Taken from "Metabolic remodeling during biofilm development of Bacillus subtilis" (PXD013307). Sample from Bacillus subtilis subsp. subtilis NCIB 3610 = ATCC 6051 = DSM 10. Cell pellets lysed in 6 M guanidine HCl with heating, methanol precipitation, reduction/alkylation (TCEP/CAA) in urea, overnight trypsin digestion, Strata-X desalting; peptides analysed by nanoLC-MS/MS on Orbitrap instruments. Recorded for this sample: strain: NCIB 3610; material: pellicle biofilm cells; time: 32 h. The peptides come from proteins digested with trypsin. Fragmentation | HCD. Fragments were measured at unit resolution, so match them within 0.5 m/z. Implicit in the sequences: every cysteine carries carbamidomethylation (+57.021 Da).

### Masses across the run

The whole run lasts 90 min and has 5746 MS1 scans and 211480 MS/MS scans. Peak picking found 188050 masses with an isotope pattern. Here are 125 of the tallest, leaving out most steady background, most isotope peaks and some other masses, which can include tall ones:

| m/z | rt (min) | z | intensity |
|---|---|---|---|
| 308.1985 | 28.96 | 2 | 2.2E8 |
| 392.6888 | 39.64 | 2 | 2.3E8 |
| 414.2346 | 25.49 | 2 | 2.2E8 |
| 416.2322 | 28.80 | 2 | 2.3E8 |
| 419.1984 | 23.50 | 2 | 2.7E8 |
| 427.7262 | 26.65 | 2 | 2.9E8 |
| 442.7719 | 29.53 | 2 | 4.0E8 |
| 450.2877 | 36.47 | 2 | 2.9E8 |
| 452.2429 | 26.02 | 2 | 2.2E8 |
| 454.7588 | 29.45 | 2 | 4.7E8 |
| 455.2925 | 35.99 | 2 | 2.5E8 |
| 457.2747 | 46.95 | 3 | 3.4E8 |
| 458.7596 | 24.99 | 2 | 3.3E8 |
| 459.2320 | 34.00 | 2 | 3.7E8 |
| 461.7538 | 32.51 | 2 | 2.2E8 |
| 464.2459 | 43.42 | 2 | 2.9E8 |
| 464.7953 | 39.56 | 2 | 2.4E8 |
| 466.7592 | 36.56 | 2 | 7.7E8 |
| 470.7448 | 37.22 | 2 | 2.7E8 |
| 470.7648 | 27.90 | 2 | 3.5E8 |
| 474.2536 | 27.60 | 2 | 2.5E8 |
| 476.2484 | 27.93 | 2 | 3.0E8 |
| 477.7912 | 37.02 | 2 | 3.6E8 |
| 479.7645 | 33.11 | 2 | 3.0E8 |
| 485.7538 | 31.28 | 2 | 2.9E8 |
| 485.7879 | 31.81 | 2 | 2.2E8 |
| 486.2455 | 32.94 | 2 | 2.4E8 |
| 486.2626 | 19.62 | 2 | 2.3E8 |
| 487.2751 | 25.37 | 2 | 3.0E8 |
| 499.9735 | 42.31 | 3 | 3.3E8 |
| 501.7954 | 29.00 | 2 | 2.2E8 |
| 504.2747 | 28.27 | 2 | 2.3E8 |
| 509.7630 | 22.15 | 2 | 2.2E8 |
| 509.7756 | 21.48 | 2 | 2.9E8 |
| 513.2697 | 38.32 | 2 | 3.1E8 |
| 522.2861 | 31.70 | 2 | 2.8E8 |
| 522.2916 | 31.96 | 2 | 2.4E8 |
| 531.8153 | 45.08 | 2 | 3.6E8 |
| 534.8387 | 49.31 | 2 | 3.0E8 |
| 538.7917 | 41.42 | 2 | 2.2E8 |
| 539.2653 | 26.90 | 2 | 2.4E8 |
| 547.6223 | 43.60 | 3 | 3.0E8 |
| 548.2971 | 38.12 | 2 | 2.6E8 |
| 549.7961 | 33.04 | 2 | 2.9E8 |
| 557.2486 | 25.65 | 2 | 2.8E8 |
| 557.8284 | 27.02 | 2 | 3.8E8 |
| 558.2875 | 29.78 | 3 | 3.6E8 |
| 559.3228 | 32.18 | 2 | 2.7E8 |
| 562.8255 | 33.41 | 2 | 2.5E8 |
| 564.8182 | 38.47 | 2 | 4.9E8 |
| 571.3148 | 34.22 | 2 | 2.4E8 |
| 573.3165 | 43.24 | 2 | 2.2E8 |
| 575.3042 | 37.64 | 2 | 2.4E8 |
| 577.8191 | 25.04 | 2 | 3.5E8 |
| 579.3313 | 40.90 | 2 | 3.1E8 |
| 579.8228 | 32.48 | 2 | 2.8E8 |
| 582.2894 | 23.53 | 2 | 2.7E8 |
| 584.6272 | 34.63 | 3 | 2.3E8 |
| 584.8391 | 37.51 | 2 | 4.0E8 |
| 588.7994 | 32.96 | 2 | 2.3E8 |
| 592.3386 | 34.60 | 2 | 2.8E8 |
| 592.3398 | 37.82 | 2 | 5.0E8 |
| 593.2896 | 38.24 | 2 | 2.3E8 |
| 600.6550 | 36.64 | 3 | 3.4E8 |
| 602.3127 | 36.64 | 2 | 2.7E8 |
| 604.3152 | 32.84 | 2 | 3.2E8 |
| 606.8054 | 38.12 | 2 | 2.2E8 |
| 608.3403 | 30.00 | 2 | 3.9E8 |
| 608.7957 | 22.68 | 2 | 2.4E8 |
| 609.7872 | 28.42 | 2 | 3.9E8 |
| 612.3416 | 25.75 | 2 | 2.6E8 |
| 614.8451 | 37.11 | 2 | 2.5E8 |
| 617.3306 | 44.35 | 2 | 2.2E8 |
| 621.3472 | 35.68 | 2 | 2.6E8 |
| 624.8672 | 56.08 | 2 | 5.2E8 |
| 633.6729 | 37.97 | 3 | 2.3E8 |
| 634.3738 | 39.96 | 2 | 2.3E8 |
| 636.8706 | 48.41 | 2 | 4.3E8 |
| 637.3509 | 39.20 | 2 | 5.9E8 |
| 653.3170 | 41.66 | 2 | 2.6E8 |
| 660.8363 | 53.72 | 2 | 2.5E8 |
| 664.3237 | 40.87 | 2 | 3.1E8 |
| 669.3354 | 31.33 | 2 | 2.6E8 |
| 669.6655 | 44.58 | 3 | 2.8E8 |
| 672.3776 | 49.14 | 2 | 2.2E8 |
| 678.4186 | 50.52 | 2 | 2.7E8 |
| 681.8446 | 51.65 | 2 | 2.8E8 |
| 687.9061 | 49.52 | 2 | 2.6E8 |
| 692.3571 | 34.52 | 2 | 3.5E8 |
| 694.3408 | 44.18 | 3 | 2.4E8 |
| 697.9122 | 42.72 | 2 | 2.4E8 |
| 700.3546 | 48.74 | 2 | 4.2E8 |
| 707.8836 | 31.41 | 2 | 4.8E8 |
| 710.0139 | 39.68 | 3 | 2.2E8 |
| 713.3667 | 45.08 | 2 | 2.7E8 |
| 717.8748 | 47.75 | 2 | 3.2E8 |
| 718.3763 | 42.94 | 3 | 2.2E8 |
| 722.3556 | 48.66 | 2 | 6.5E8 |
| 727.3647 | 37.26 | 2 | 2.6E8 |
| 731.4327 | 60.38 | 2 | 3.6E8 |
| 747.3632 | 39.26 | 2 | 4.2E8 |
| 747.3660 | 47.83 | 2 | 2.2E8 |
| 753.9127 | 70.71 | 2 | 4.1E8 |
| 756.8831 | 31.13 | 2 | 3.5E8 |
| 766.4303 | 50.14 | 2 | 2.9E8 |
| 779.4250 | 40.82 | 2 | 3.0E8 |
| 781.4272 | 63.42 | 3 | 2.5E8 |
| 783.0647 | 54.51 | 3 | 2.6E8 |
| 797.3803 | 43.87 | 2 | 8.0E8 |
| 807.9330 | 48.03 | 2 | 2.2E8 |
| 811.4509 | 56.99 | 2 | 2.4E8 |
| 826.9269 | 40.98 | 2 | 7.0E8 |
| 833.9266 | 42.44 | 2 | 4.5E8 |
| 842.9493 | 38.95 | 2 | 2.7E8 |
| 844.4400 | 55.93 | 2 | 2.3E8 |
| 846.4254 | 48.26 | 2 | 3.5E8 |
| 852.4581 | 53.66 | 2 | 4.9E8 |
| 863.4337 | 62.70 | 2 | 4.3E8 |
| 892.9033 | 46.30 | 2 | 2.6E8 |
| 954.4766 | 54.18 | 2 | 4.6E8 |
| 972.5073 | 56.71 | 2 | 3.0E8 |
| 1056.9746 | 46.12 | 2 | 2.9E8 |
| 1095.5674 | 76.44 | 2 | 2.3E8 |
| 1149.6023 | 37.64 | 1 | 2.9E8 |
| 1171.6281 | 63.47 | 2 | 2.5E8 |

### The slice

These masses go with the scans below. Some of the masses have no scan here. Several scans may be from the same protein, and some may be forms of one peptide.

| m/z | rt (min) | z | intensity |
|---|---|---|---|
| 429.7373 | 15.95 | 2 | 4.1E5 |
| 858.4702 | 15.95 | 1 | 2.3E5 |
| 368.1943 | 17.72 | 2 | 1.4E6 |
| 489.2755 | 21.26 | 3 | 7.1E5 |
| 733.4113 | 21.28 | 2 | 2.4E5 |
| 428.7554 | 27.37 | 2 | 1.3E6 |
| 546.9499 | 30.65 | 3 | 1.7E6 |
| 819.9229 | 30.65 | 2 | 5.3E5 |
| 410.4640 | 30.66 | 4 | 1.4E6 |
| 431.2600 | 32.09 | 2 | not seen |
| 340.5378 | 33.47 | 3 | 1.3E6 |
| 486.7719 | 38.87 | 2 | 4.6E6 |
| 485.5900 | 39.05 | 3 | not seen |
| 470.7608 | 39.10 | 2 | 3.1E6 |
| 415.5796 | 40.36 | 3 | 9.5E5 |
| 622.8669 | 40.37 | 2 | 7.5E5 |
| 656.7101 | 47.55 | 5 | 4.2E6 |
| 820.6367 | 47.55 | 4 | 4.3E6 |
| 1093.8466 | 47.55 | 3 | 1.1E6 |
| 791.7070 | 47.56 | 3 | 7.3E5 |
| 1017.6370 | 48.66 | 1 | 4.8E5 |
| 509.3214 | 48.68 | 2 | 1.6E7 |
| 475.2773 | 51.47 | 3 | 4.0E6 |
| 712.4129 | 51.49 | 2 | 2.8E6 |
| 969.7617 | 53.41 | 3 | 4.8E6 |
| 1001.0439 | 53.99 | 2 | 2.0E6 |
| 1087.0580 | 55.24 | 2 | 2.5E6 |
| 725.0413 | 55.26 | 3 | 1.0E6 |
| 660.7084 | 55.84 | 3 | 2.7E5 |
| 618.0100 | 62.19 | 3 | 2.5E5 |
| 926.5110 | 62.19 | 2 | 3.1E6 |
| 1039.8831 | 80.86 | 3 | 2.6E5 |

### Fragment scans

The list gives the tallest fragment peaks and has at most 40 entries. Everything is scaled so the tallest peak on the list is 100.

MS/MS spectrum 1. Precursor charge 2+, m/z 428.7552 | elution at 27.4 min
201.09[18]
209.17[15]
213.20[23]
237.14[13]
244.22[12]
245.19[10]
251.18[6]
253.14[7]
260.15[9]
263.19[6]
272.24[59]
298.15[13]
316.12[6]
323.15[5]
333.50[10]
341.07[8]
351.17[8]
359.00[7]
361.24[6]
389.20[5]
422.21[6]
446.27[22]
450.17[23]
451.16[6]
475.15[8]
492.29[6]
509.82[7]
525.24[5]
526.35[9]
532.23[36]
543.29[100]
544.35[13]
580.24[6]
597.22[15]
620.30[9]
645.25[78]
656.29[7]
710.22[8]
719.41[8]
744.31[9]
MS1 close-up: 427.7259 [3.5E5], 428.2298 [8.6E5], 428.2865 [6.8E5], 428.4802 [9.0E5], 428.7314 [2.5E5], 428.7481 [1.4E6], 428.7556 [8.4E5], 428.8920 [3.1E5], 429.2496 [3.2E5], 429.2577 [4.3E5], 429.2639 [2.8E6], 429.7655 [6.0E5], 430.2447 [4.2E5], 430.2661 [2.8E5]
Assignments:
  450.17 b4
  209.17 a2
  597.22 b5
  237.14 b2
  620.30 y5
  260.15 y2
  719.41 y6
  710.22 b6
  351.17 b3
  451.16 b4 13C
  580.24 b5-NH3
  422.21 a4
  389.20 y3-H2O
  323.15 a3
Possible sequences:
- HVNVFLK | high

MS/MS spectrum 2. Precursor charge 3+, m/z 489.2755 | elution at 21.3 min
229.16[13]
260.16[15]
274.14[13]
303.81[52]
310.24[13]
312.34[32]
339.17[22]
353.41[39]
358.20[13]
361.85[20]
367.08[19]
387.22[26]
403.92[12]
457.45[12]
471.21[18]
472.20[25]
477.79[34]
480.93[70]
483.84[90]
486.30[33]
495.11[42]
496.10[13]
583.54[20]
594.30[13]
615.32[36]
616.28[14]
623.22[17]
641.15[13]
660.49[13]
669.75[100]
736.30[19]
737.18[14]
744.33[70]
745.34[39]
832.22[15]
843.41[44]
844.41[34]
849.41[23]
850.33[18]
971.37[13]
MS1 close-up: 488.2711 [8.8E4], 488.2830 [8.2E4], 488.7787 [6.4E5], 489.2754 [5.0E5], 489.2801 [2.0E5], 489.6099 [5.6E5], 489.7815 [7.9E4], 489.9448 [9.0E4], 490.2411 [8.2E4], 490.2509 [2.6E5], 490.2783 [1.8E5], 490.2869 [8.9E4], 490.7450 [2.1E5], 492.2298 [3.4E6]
Assignments:
  669.75 y12^2
  744.33 y6
  843.41 y7
  495.11 b5
  745.34 y6 13C
  615.32 y5
  486.30 y4
  312.34 b6^2
  387.22 y3
  583.54 y10^2
  361.85 b7^2
  623.22 b6
  616.28 y5 13C
  641.15 y11^2
  496.10 b5 13C
  358.20 b4
  660.49 y12-H2O^2
  274.14 y2
  971.37 y8
Possible sequences:
- KGDGHKVEEVLVR | high

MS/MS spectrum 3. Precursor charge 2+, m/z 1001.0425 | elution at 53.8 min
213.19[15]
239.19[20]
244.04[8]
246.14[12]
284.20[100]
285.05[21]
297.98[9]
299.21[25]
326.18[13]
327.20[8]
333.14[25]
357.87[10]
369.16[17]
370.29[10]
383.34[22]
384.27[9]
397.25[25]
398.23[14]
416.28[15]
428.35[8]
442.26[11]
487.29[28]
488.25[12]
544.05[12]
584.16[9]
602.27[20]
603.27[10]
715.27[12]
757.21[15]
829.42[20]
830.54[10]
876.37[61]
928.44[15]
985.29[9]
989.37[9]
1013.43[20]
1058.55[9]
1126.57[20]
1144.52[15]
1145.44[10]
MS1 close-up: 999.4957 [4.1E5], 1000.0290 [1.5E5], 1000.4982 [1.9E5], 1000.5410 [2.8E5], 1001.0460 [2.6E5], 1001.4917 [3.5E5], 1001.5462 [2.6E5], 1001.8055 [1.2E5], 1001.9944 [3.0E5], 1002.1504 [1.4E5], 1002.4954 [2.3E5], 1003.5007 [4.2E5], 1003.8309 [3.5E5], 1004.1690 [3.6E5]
Assignments: none made
Possible sequences: unassigned

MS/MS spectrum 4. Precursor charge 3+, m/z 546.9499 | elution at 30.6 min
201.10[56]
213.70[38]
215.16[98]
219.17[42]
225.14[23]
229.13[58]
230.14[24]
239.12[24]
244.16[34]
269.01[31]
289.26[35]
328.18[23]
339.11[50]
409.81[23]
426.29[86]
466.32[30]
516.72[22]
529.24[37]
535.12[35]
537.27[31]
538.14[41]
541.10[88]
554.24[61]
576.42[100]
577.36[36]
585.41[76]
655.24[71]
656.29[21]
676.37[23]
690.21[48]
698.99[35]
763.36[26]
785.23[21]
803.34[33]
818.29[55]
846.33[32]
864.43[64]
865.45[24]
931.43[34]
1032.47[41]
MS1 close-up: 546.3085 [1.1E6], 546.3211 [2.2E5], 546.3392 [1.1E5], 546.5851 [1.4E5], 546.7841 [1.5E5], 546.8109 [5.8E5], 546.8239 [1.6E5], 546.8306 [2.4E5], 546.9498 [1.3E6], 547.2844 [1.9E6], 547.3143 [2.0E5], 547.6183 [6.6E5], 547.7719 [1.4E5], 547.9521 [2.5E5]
Assignments:
  215.16 a2
  541.10 prec-H2O^3
  426.29 y3
  585.41 y9^2
  655.24 y5
  554.24 y4
  818.29 y6
  1032.47 y8
  213.70 y3^2
  289.26 y2
  698.99 y11^2
  931.43 y7
  466.32 y7^2
  225.14 b2-H2O
  328.18 y5^2
  409.81 y6^2
  516.72 y8^2
  656.29 y5 13C
Possible sequences:
- ELNLHTLYTQHNR | high

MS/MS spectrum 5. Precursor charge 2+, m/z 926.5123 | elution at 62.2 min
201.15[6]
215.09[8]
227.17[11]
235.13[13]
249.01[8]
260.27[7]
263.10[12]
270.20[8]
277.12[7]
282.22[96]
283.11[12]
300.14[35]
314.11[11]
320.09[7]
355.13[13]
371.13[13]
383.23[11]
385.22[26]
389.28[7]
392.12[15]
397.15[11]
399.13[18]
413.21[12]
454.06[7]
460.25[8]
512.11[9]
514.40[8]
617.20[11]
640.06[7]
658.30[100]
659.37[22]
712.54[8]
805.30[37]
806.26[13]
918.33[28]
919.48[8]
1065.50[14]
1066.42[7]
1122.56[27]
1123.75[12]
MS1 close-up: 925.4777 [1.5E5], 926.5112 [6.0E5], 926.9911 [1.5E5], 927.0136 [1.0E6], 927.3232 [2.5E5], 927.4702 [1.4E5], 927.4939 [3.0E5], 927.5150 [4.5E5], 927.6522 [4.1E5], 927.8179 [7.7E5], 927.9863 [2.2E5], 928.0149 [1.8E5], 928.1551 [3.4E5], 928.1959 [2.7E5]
Assignments:
  658.30 y6
  282.22 b3-H2O
  805.30 y7
  300.14 b3
  1122.56 y10
  385.22 a4
  659.37 y6 13C
  1065.50 y9
  371.13 y3-H2O
  806.26 y7 13C
  413.21 b4
  1123.75 y10 13C
  460.25 y4
  514.40 b5
  260.27 y2
  1066.42 y9 13C
  389.28 y3
Possible sequences:
- VSLITTDGFLFPTAELK | high

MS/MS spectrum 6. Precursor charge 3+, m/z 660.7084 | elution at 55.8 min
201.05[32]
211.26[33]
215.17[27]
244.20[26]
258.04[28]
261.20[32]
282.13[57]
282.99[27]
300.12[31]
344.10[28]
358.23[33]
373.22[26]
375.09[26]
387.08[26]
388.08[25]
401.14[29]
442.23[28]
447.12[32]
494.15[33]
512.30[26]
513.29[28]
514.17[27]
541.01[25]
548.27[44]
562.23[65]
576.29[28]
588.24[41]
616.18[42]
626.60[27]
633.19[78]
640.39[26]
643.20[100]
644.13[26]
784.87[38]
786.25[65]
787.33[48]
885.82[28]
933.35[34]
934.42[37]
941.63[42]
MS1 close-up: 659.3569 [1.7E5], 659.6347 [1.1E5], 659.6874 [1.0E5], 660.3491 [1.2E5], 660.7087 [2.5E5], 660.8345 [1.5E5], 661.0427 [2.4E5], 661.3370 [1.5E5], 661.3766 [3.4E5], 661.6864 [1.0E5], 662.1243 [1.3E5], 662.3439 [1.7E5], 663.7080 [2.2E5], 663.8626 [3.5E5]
Compared with scan 5, the neutral mass is about 128.09 Da heavier. Recurring here: scan 5's b3. Shifted by that mass: scan 5's y4 to 588.24 (y5 here), y6 to 786.25 (y7 here), y7 to 933.35 (y8 here).
Assignments:
  786.25 y7
  282.13 b3-H2O
  588.24 y5
  784.87 y14^2
  934.42 b9
  933.35 y8
  300.12 b3
  258.04 y2-NH3
Possible sequences:
- VSLITTDGFLFPTAELKK | high

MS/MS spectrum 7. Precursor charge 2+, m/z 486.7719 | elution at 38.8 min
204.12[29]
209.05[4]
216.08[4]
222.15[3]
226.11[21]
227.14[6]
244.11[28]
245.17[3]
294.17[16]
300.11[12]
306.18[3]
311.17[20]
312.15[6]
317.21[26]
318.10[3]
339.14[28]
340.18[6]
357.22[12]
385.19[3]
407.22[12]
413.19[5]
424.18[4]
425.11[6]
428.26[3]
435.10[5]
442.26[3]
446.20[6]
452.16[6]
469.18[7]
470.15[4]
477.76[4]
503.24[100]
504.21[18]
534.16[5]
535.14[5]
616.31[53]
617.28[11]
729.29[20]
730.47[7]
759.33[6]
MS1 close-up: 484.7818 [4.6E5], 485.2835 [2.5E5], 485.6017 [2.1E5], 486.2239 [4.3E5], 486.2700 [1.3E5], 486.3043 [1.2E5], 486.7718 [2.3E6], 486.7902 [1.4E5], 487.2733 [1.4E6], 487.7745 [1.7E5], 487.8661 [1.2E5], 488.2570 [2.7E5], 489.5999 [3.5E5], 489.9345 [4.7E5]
Assignments:
  503.24 y5
  616.31 y6
  204.12 y2
  244.11 b2
  339.14 b3-H2O
  317.21 y3
  226.11 b2-H2O
  729.29 y7
  504.21 y5 13C
  357.22 b3
  617.28 y6 13C
  730.47 y7 13C
  446.20 y4
  452.16 b4-H2O
  477.76 prec-H2O^2
  216.08 a2
  428.26 y4-H2O
  442.26 a4
Possible sequences:
- ENLLGEIGK | high

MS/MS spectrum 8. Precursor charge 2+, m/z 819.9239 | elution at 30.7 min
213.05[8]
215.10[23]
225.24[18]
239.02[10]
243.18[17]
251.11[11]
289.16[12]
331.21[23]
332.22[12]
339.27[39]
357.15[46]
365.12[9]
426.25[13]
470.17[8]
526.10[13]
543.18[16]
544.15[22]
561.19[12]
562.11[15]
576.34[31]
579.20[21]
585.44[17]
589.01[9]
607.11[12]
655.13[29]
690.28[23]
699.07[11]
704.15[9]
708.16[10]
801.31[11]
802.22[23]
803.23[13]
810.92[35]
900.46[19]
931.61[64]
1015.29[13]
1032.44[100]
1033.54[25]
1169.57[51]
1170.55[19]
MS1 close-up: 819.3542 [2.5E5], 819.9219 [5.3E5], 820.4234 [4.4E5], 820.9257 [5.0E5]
Same neutral mass as scan 4, in a different charge state and at about the same time. Shared peaks include that scan's y2, y3, y5, y7, y8, y9^2 and y11^2.
Assignments:
  1032.44 y8
  931.61 y7
  1169.57 y9
  357.15 b3
  339.27 b3-H2O
  810.92 prec-H2O^2
  576.34 y9-H2O^2
  655.13 y5
  1033.54 y8 13C
  690.28 b6-H2O
  215.10 a2
  579.20 a5
  1170.55 y9 13C
  225.24 b2-H2O
  585.44 y9^2
  243.18 b2
  426.25 y3
  289.16 y2
  607.11 b5
  801.31 y6-NH3
  699.07 y11^2
  708.16 b6
  470.17 b4
Possible sequences:
- ELNLHTLYTQHNR | high

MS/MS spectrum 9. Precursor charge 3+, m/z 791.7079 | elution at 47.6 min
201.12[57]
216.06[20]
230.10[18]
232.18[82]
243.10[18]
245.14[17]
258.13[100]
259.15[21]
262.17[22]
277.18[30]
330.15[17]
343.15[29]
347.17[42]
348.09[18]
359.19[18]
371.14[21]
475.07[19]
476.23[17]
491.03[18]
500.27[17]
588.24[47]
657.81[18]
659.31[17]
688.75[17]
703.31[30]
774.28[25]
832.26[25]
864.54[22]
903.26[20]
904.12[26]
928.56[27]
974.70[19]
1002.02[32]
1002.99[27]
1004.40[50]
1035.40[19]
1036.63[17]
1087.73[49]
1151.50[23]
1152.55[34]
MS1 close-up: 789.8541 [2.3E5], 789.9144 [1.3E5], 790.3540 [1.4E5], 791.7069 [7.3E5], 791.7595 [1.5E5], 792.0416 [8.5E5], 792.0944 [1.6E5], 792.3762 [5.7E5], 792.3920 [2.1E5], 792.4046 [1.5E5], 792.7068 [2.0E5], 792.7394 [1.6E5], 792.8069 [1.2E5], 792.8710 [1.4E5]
Assignments:
  258.13 b3
  232.18 y2
  201.12 b2
  1004.40 y9
  588.24 y5
  347.17 y3
  1002.02 y17^2
  703.31 y6
  343.15 a4
  928.56 y16^2
  832.26 y7
  1151.50 y10
  371.14 b4
  903.26 y8
  475.07 y4
  230.10 a3
  330.15 y3-NH3
  500.27 b5-H2O
Possible sequences:
- TVGLFEDNMSQFTAEDLKDGR | high

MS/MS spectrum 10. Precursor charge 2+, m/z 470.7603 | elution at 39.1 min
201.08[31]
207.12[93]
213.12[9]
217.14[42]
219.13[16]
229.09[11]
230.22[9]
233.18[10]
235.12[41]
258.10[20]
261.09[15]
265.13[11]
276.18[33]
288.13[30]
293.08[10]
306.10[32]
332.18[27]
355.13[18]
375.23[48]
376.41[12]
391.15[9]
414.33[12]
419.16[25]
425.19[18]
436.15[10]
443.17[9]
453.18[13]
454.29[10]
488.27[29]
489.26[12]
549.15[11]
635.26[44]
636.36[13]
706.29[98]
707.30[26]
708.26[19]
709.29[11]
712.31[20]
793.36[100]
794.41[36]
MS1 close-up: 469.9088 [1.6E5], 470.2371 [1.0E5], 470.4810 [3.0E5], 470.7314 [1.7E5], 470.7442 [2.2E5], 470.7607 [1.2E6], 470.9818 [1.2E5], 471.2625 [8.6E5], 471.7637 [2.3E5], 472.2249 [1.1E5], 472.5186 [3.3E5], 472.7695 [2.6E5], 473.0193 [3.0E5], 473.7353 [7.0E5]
Assignments:
  793.36 y7
  706.29 y6
  207.12 a2
  375.23 y3
  635.26 y5
  217.14 b2-H2O
  235.12 b2
  276.18 y2
  306.10 b3
  288.13 b3-H2O
  488.27 y4
  707.30 y6 13C
  258.10 y2-H2O
  425.19 a4
  636.36 y5 13C
  453.18 b4
  489.26 y4 13C
  376.41 y3 13C
Possible sequences:
- FSAFIVEK | high

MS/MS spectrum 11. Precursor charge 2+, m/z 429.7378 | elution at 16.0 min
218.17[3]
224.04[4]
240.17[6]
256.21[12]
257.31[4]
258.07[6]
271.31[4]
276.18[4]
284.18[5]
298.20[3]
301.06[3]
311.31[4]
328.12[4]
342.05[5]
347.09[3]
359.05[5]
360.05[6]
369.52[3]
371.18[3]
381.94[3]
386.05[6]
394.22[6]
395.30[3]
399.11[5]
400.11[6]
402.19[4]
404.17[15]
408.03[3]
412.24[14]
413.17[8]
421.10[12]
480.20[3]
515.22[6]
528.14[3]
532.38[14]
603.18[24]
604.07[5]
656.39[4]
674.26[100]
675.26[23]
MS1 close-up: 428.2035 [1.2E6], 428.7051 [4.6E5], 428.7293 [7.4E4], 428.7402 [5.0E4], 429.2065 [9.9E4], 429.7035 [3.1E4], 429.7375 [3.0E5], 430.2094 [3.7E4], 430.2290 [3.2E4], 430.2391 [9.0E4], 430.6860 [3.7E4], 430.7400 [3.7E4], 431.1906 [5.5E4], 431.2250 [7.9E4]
Assignments:
  674.26 y7
  603.18 y6
  675.26 y7 13C
  404.17 y4
  532.38 y5
  256.21 b3
  515.22 y5-NH3
  604.07 y6 13C
  276.18 y2
  656.39 y7-H2O
  347.09 y3
Possible sequences:
- AIAAQGAEK | high

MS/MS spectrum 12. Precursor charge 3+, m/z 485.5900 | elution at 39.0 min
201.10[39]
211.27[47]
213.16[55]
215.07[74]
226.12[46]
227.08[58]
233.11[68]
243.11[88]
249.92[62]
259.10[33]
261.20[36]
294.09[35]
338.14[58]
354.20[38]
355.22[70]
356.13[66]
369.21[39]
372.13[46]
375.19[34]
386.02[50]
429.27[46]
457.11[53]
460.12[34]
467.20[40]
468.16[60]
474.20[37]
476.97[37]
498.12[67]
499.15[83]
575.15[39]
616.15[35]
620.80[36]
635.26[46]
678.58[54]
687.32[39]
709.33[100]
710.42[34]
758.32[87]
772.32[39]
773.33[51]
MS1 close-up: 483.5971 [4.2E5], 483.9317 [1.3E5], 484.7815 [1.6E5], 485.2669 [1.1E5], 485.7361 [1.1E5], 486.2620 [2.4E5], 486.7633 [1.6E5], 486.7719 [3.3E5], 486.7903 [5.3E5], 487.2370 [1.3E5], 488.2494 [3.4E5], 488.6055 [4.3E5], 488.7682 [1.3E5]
Assignments:
  215.07 b2
  678.58 y12^2
  635.26 y5
  354.20 y6^2
  620.80 y11^2
  375.19 y3
Possible sequences:
- VDGDKFSAFIVEK | fairly high

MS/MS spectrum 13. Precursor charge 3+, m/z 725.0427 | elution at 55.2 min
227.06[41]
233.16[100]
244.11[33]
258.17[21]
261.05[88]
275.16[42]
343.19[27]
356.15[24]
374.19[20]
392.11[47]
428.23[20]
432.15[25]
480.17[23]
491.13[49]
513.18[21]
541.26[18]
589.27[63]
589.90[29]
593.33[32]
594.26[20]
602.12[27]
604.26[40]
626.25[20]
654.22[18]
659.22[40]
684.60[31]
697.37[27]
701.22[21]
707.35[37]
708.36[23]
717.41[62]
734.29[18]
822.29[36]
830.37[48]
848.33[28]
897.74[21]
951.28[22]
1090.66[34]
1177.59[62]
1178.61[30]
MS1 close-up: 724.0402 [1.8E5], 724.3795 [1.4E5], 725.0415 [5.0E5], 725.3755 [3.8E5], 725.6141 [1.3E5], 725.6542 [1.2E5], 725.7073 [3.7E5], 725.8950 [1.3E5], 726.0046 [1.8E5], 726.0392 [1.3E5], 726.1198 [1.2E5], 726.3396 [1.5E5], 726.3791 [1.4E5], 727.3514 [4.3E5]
Assignments:
  589.27 y11^2
  1177.59 y11
  659.22 y7
  822.29 y8
  1178.61 y11 13C
  602.12 y6
  432.15 y4
  356.15 b8^2
  951.28 y9
  513.18 a6
  428.23 b5
  626.25 a7
  654.22 b7
  541.26 b6
Possible sequences:
- AGELGLLGADVPEEYGGLGLDK | high

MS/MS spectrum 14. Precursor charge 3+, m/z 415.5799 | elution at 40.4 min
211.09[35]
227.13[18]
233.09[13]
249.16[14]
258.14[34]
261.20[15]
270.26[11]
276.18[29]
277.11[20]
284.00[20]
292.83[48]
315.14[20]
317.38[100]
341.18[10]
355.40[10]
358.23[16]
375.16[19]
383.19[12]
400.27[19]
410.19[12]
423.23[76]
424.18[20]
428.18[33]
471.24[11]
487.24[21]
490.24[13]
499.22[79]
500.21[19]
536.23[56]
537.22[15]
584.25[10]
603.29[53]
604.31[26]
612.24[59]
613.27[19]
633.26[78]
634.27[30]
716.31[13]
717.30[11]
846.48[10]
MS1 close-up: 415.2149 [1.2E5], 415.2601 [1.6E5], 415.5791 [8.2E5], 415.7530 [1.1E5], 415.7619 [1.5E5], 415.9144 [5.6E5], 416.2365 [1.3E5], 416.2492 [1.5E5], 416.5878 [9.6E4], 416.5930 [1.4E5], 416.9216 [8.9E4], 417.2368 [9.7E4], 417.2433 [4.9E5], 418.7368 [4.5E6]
Assignments:
  317.38 y5^2
  499.22 b5
  633.26 y5
  423.23 y3
  612.24 b6
  536.23 y4
  634.27 y5 13C
  276.18 y2
  424.18 y3 13C
  613.27 b6 13C
  500.21 b5 13C
  537.22 y4 13C
  355.40 b7^2
Possible sequences:
- ALKGELPLFEK | high

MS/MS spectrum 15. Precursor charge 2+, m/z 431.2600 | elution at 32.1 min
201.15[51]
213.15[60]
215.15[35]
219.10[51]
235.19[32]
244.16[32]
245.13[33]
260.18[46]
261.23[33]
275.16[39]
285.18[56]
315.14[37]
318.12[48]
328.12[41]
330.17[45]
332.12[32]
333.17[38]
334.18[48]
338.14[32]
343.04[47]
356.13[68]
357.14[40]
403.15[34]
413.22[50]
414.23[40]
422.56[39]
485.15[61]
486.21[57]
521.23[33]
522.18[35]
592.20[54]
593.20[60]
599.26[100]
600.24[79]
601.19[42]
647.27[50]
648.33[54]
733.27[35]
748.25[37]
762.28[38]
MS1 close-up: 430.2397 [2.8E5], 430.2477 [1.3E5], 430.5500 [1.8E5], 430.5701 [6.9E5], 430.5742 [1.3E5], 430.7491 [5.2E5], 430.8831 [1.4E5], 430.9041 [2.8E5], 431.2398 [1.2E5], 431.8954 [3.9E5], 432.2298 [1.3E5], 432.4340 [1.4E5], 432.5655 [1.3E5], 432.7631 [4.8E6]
Assignments: none made
Possible sequences: none found

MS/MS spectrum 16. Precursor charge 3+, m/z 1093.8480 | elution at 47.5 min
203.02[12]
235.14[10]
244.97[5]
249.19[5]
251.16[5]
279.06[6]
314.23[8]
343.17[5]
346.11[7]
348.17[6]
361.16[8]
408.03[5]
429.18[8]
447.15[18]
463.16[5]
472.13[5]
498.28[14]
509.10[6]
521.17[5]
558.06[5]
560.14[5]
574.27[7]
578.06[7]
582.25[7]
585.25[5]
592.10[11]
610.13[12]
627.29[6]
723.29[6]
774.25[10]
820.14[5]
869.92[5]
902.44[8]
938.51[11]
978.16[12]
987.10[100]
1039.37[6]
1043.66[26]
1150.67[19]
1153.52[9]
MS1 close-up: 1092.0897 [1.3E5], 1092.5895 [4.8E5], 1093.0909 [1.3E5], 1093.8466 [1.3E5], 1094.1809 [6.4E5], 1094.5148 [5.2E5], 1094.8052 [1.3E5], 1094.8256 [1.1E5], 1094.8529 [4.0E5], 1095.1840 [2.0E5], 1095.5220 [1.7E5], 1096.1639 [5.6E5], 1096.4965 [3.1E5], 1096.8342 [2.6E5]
Assignments:
  987.10 y16^2
  1043.66 y17^2
  1150.67 y19^2
  447.15 b4
  498.28 y4
  610.13 b5
  978.16 y16-H2O^2
  203.02 b2
  938.51 y15^2
  592.10 b5-H2O
  774.25 y6
  1153.52 y9
  902.44 y7
  361.16 y3
  429.18 b4-H2O
  582.25 a5
  1039.37 y8
  723.29 b6
  627.29 y5
  869.92 y14^2
  343.17 y3-H2O
Possible sequences:
- TTEDYIEQDVLPHIDDIENHQFEHSVR | high

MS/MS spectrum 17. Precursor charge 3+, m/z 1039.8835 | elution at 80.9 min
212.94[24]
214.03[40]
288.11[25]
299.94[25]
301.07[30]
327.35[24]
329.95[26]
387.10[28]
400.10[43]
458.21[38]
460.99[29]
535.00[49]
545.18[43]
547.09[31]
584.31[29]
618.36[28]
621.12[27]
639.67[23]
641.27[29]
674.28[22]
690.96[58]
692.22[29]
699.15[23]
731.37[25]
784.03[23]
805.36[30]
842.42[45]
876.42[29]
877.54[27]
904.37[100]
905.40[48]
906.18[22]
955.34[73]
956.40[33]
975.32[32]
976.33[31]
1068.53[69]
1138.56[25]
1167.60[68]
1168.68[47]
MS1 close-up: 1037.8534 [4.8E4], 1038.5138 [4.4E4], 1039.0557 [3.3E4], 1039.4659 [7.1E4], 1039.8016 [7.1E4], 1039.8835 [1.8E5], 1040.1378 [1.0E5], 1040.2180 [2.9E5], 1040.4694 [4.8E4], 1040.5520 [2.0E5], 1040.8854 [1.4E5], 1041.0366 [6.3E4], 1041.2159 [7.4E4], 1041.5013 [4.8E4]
Assignments:
  955.34 b8
  1068.53 b9
  1167.60 b10
  690.96 b12^2
  535.00 b9^2
  1168.68 b10 13C
  842.42 b7
  545.18 y5
  458.21 y4
  956.40 b8 13C
  805.36 y7
  584.31 b10^2
  641.27 b11^2
  876.42 y8
  387.10 y3
  1138.56 y10
  288.11 y2
  784.03 b14^2
  674.28 y6
Possible sequences:
- AIDREQEILVNVADIVSNVYAMESAVLR | high

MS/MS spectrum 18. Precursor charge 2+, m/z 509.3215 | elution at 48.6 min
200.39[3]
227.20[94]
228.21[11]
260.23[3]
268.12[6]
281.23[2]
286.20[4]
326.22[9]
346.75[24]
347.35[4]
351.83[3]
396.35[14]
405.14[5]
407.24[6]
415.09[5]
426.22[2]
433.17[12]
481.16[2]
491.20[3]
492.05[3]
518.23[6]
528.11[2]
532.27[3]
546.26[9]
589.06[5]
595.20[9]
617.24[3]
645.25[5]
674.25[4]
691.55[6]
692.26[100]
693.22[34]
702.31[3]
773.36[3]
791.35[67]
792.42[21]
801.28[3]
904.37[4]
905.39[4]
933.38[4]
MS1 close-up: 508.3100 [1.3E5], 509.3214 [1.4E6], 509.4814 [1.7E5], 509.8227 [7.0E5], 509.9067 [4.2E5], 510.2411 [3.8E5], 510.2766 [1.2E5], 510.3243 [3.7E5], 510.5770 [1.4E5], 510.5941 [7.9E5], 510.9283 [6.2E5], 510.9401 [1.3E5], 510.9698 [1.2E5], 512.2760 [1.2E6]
Assignments:
  692.26 y6
  227.20 b2
  791.35 y7
  693.22 y6 13C
  346.75 y6^2
  792.42 y7 13C
  396.35 y7^2
  326.22 b3
  595.20 y5
  407.24 y3
  405.14 b4-H2O
  904.37 y8
  674.25 y6-H2O
  773.36 y7-H2O
  260.23 y2
  491.20 y4-NH3
Possible sequences:
- LIVPSTFLK | high

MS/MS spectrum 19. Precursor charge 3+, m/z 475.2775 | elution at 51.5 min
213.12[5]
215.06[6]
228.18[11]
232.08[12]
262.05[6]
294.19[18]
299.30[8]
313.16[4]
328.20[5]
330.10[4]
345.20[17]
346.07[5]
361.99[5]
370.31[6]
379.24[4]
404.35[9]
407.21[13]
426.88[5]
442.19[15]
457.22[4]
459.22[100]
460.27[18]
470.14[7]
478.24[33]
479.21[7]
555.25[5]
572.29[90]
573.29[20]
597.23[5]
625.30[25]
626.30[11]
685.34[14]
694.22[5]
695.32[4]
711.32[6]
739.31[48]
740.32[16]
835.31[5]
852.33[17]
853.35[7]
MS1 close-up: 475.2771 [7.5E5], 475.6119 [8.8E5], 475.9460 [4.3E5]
Assignments:
  459.22 y4
  572.29 y5
  739.31 b7
  478.24 b5
  625.30 b6 or b12^2
  573.29 y5 13C
  294.19 b3
  852.33 b8
  345.20 y3
  740.32 b7 13C
  442.19 y4-NH3
  685.34 y6
  407.21 b4
  232.08 y2
  853.35 b8 13C
  479.21 b5 13C
  215.06 y2-NH3
  370.31 b7^2
  555.25 y5-NH3
  328.20 y3-NH3
  426.88 b8^2
  379.24 a4
  313.16 b6^2
Possible sequences:
- GHVIAFNILNIGR | high

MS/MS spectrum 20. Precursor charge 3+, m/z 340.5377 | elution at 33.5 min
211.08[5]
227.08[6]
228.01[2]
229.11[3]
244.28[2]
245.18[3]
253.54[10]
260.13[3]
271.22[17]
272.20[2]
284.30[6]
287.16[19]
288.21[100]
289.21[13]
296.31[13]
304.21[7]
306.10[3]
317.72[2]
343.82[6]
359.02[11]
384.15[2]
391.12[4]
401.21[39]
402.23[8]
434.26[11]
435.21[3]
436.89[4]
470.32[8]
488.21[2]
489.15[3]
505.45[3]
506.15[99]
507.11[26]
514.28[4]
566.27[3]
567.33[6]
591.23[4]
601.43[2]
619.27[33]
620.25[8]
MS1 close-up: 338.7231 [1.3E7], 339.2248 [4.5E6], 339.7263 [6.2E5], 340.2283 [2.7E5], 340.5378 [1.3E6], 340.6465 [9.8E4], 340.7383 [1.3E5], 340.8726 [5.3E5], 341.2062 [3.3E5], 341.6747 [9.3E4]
Assignments:
  288.21 y2
  506.15 b4
  401.21 y3
  619.27 b5
  507.11 b4 13C
  287.16 b2-NH3
  359.02 y6^2
  253.54 b4^2
  620.25 b5 13C
  402.23 y3 13C
  304.21 b2
  391.12 b3
  514.28 y4
  436.89 y7^2
  384.15 y3-NH3
Possible sequences:
- FRSDLILR | high

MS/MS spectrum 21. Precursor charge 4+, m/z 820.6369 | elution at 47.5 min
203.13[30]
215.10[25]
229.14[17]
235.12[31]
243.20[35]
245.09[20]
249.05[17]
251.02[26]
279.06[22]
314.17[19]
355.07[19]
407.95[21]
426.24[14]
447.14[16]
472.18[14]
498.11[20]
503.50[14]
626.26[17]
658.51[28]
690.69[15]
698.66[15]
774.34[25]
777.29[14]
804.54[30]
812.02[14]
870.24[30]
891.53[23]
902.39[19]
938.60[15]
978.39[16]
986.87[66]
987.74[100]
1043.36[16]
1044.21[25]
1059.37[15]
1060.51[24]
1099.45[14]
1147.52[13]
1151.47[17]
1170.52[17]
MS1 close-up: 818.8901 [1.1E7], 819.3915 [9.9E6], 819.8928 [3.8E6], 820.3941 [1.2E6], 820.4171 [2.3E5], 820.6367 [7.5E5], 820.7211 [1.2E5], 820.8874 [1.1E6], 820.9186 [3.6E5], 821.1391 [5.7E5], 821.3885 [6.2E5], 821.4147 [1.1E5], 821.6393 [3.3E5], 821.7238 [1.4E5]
Same neutral mass as scan 16, at another charge and at about the same time. Recurring here: that scan's b4, y4, y6, y7, y14^2, y15^2, y16^2 and y17^2.
Assignments:
  986.87 y16^2
  203.13 b2
  870.24 y14^2
  658.51 y16^3
  774.34 y6
  1060.51 y26^3
  498.11 y4
  902.39 y7
  314.17 b3-H2O or y5^2
  626.26 y15^3
  1043.36 y17^2
  447.14 b4
  938.60 y15^2
Possible sequences:
- TTEDYIEQDVLPHIDDIENHQFEHSVR | fairly high

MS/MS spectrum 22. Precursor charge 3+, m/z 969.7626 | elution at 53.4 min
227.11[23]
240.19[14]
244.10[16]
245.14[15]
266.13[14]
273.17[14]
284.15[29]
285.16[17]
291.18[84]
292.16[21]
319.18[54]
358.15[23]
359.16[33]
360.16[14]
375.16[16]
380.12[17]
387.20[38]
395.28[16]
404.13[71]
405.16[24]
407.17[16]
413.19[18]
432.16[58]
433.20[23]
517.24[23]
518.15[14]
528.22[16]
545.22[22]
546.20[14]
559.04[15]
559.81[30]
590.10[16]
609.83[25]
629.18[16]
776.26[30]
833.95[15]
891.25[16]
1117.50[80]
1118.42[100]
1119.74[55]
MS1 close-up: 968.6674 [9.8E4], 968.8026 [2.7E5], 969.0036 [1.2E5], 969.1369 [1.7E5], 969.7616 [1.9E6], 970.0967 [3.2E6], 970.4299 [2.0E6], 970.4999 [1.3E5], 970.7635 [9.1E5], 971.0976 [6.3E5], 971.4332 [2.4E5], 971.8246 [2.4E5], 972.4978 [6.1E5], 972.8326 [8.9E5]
Assignments:
  1117.50 y9 or y18^2
  432.16 b5
  319.18 b4
  776.26 y6
  284.15 y2
  609.83 y10^2
  517.24 a6
  433.20 b5 13C
  545.22 b6
  413.19 y3
  629.18 y5
  528.22 y4
  395.28 b8^2 or y3-H2O
  891.25 y7
  266.13 y2-H2O
Possible sequences:
- GGGFLIEDVTYDQMYTPEDFTDEHK | fairly high

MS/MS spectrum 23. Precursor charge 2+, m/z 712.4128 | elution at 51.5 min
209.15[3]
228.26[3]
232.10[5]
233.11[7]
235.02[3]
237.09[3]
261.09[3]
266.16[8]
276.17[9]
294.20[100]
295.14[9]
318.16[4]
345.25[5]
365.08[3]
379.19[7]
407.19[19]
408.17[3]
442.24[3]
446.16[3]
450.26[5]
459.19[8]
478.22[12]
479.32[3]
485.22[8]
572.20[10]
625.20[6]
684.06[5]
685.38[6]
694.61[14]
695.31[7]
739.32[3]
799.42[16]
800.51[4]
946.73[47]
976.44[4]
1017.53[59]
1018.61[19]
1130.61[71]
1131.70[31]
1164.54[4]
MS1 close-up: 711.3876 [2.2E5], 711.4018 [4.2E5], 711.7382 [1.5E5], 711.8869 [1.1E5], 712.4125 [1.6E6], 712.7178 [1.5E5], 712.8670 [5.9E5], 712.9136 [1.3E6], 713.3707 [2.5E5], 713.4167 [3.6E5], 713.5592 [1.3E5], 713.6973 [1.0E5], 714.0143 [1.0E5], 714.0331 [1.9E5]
The same neutral mass as scan 19, at another charge and at about the same time. Recurring here: scan 19's b4, b5, b7, y2, y3, y4, y5 and y6.
Assignments:
  294.20 b3
  1130.61 y10
  1017.53 y9
  946.73 y8
  1131.70 y10 13C
  407.19 b4
  1018.61 y9 13C
  799.42 y7
  478.22 b5
  572.20 y5
  276.17 b3-H2O
  266.16 a3
  459.19 y4
  379.19 a4
  685.38 y6
  625.20 b6
  345.25 y3
  450.26 a5
  684.06 y12^2
  232.10 y2
  1164.54 a11
  800.51 y7 13C
  739.32 b7
  479.32 b5 13C
  408.17 b4 13C
  442.24 y4-NH3
Possible sequences:
- GHVIAFNILNIGR | high

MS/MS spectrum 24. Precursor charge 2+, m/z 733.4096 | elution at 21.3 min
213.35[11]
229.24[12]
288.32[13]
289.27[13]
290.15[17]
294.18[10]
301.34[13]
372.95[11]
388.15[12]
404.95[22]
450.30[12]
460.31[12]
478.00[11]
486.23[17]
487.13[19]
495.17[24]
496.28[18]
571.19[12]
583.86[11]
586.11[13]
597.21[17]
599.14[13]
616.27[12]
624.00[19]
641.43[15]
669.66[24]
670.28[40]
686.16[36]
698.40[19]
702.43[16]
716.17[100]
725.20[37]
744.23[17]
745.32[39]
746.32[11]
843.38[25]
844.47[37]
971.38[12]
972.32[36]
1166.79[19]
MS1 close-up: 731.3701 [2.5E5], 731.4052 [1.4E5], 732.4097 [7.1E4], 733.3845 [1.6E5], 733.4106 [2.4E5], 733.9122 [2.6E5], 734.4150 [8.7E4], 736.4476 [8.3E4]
The same neutral mass as scan 2, at another charge and at about the same time. Shared peaks include that scan's b5, y4, y6, y7 and y8.
Assignments:
  725.20 prec-NH3^2
  843.38 y7
  495.17 b5
  597.21 y5-H2O or b11^2
  486.23 y4
  744.23 y6
  971.38 y8
  478.00 b5-NH3
  372.95 y6^2
Possible sequences:
- KGDGHKVEEVLVR | high

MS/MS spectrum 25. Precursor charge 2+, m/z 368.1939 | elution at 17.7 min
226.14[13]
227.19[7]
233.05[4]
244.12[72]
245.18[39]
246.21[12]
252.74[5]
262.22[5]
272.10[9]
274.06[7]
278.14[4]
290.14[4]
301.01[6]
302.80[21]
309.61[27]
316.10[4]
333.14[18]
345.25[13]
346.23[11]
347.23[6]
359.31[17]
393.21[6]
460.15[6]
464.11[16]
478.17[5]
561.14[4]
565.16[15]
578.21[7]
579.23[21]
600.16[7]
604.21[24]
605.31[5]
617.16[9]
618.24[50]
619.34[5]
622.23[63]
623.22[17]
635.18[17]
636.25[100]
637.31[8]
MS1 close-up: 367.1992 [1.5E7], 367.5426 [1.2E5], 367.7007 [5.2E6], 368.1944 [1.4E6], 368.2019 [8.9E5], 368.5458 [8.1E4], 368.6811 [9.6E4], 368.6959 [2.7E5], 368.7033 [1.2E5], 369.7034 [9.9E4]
Assignments:
  244.12 a3
  622.23 y6
  604.21 y6-H2O
  333.14 y3
  359.31 prec-H2O^2
  623.22 y6 13C
  464.11 y4
  565.16 y5
  272.10 b3
  262.22 y2
  561.14 b6
  316.10 y3-NH3
Possible sequences:
- IGTMASR | high

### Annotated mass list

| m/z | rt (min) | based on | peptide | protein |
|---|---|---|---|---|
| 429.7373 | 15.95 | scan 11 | AIAAQGAEK | fadE |
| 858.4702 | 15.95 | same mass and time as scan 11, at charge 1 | AIAAQGAEK | fadE |
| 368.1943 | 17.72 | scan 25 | IGTMASR | fadE |
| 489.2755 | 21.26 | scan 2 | KGDGHKVEEVLVR | coaA |
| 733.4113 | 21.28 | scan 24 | KGDGHKVEEVLVR | coaA |
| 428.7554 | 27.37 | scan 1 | HVNVFLK | coaA |
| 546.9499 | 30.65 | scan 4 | ELNLHTLYTQHNR | coaA |
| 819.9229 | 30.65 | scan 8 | ELNLHTLYTQHNR | coaA |
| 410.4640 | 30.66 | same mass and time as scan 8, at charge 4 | ELNLHTLYTQHNR | coaA |
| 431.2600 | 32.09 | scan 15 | unknown | - |
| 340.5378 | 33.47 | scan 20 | FRSDLILR | coaA |
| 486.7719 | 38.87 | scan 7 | ENLLGEIGK | fadE |
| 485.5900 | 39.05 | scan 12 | VDGDKFSAFIVEK | fadE |
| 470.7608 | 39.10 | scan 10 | FSAFIVEK | fadE |
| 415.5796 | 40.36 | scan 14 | ALKGELPLFEK | fadE |
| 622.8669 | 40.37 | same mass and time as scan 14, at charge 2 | ALKGELPLFEK | fadE |
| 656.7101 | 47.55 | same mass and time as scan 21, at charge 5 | TTEDYIEQDVLPHIDDIENHQFEHSVR | fadE |
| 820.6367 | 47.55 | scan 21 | TTEDYIEQDVLPHIDDIENHQFEHSVR | fadE |
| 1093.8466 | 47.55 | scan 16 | TTEDYIEQDVLPHIDDIENHQFEHSVR | fadE |
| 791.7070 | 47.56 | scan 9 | TVGLFEDNMSQFTAEDLKDGR | fadE |
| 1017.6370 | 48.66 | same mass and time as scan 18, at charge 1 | LIVPSTFLK | fadE |
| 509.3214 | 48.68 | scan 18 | LIVPSTFLK | fadE |
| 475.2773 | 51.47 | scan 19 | GHVIAFNILNIGR | fadE |
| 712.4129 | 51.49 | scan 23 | GHVIAFNILNIGR | fadE |
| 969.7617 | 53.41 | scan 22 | GGGFLIEDVTYDQMYTPEDFTDEHK | fadE |
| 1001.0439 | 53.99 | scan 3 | unknown | - |
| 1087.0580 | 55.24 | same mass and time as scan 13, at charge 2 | AGELGLLGADVPEEYGGLGLDK | fadE |
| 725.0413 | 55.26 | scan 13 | AGELGLLGADVPEEYGGLGLDK | fadE |
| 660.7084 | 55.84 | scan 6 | VSLITTDGFLFPTAELKK | coaA |
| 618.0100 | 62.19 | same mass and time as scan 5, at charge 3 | VSLITTDGFLFPTAELK | coaA |
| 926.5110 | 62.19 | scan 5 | VSLITTDGFLFPTAELK | coaA |
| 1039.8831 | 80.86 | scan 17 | AIDREQEILVNVADIVSNVYAMESAVLR | fadE |

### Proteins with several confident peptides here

- Scans 1, 2, 4, 5, 6, 8, 20 and 24: 6 peptides of Pantothenate kinase (coaA, P54556). These scans cover residues 5-17, 75-81, 122-139 and 297-317 of its 319 residues.
- Scans 7, 9, 10, 11, 12, 13, 14, 16, 17, 18, 19, 21, 22, 23 and 25: 13 peptides of Probable acyl-CoA dehydrogenase (fadE, O32176). These scans cover residues 11-35, 40-66, 71-92, 199-211, 245-266, 308-314, 325-345, 413-421, 423-433, 482-509 and 513-521 of its 594 residues.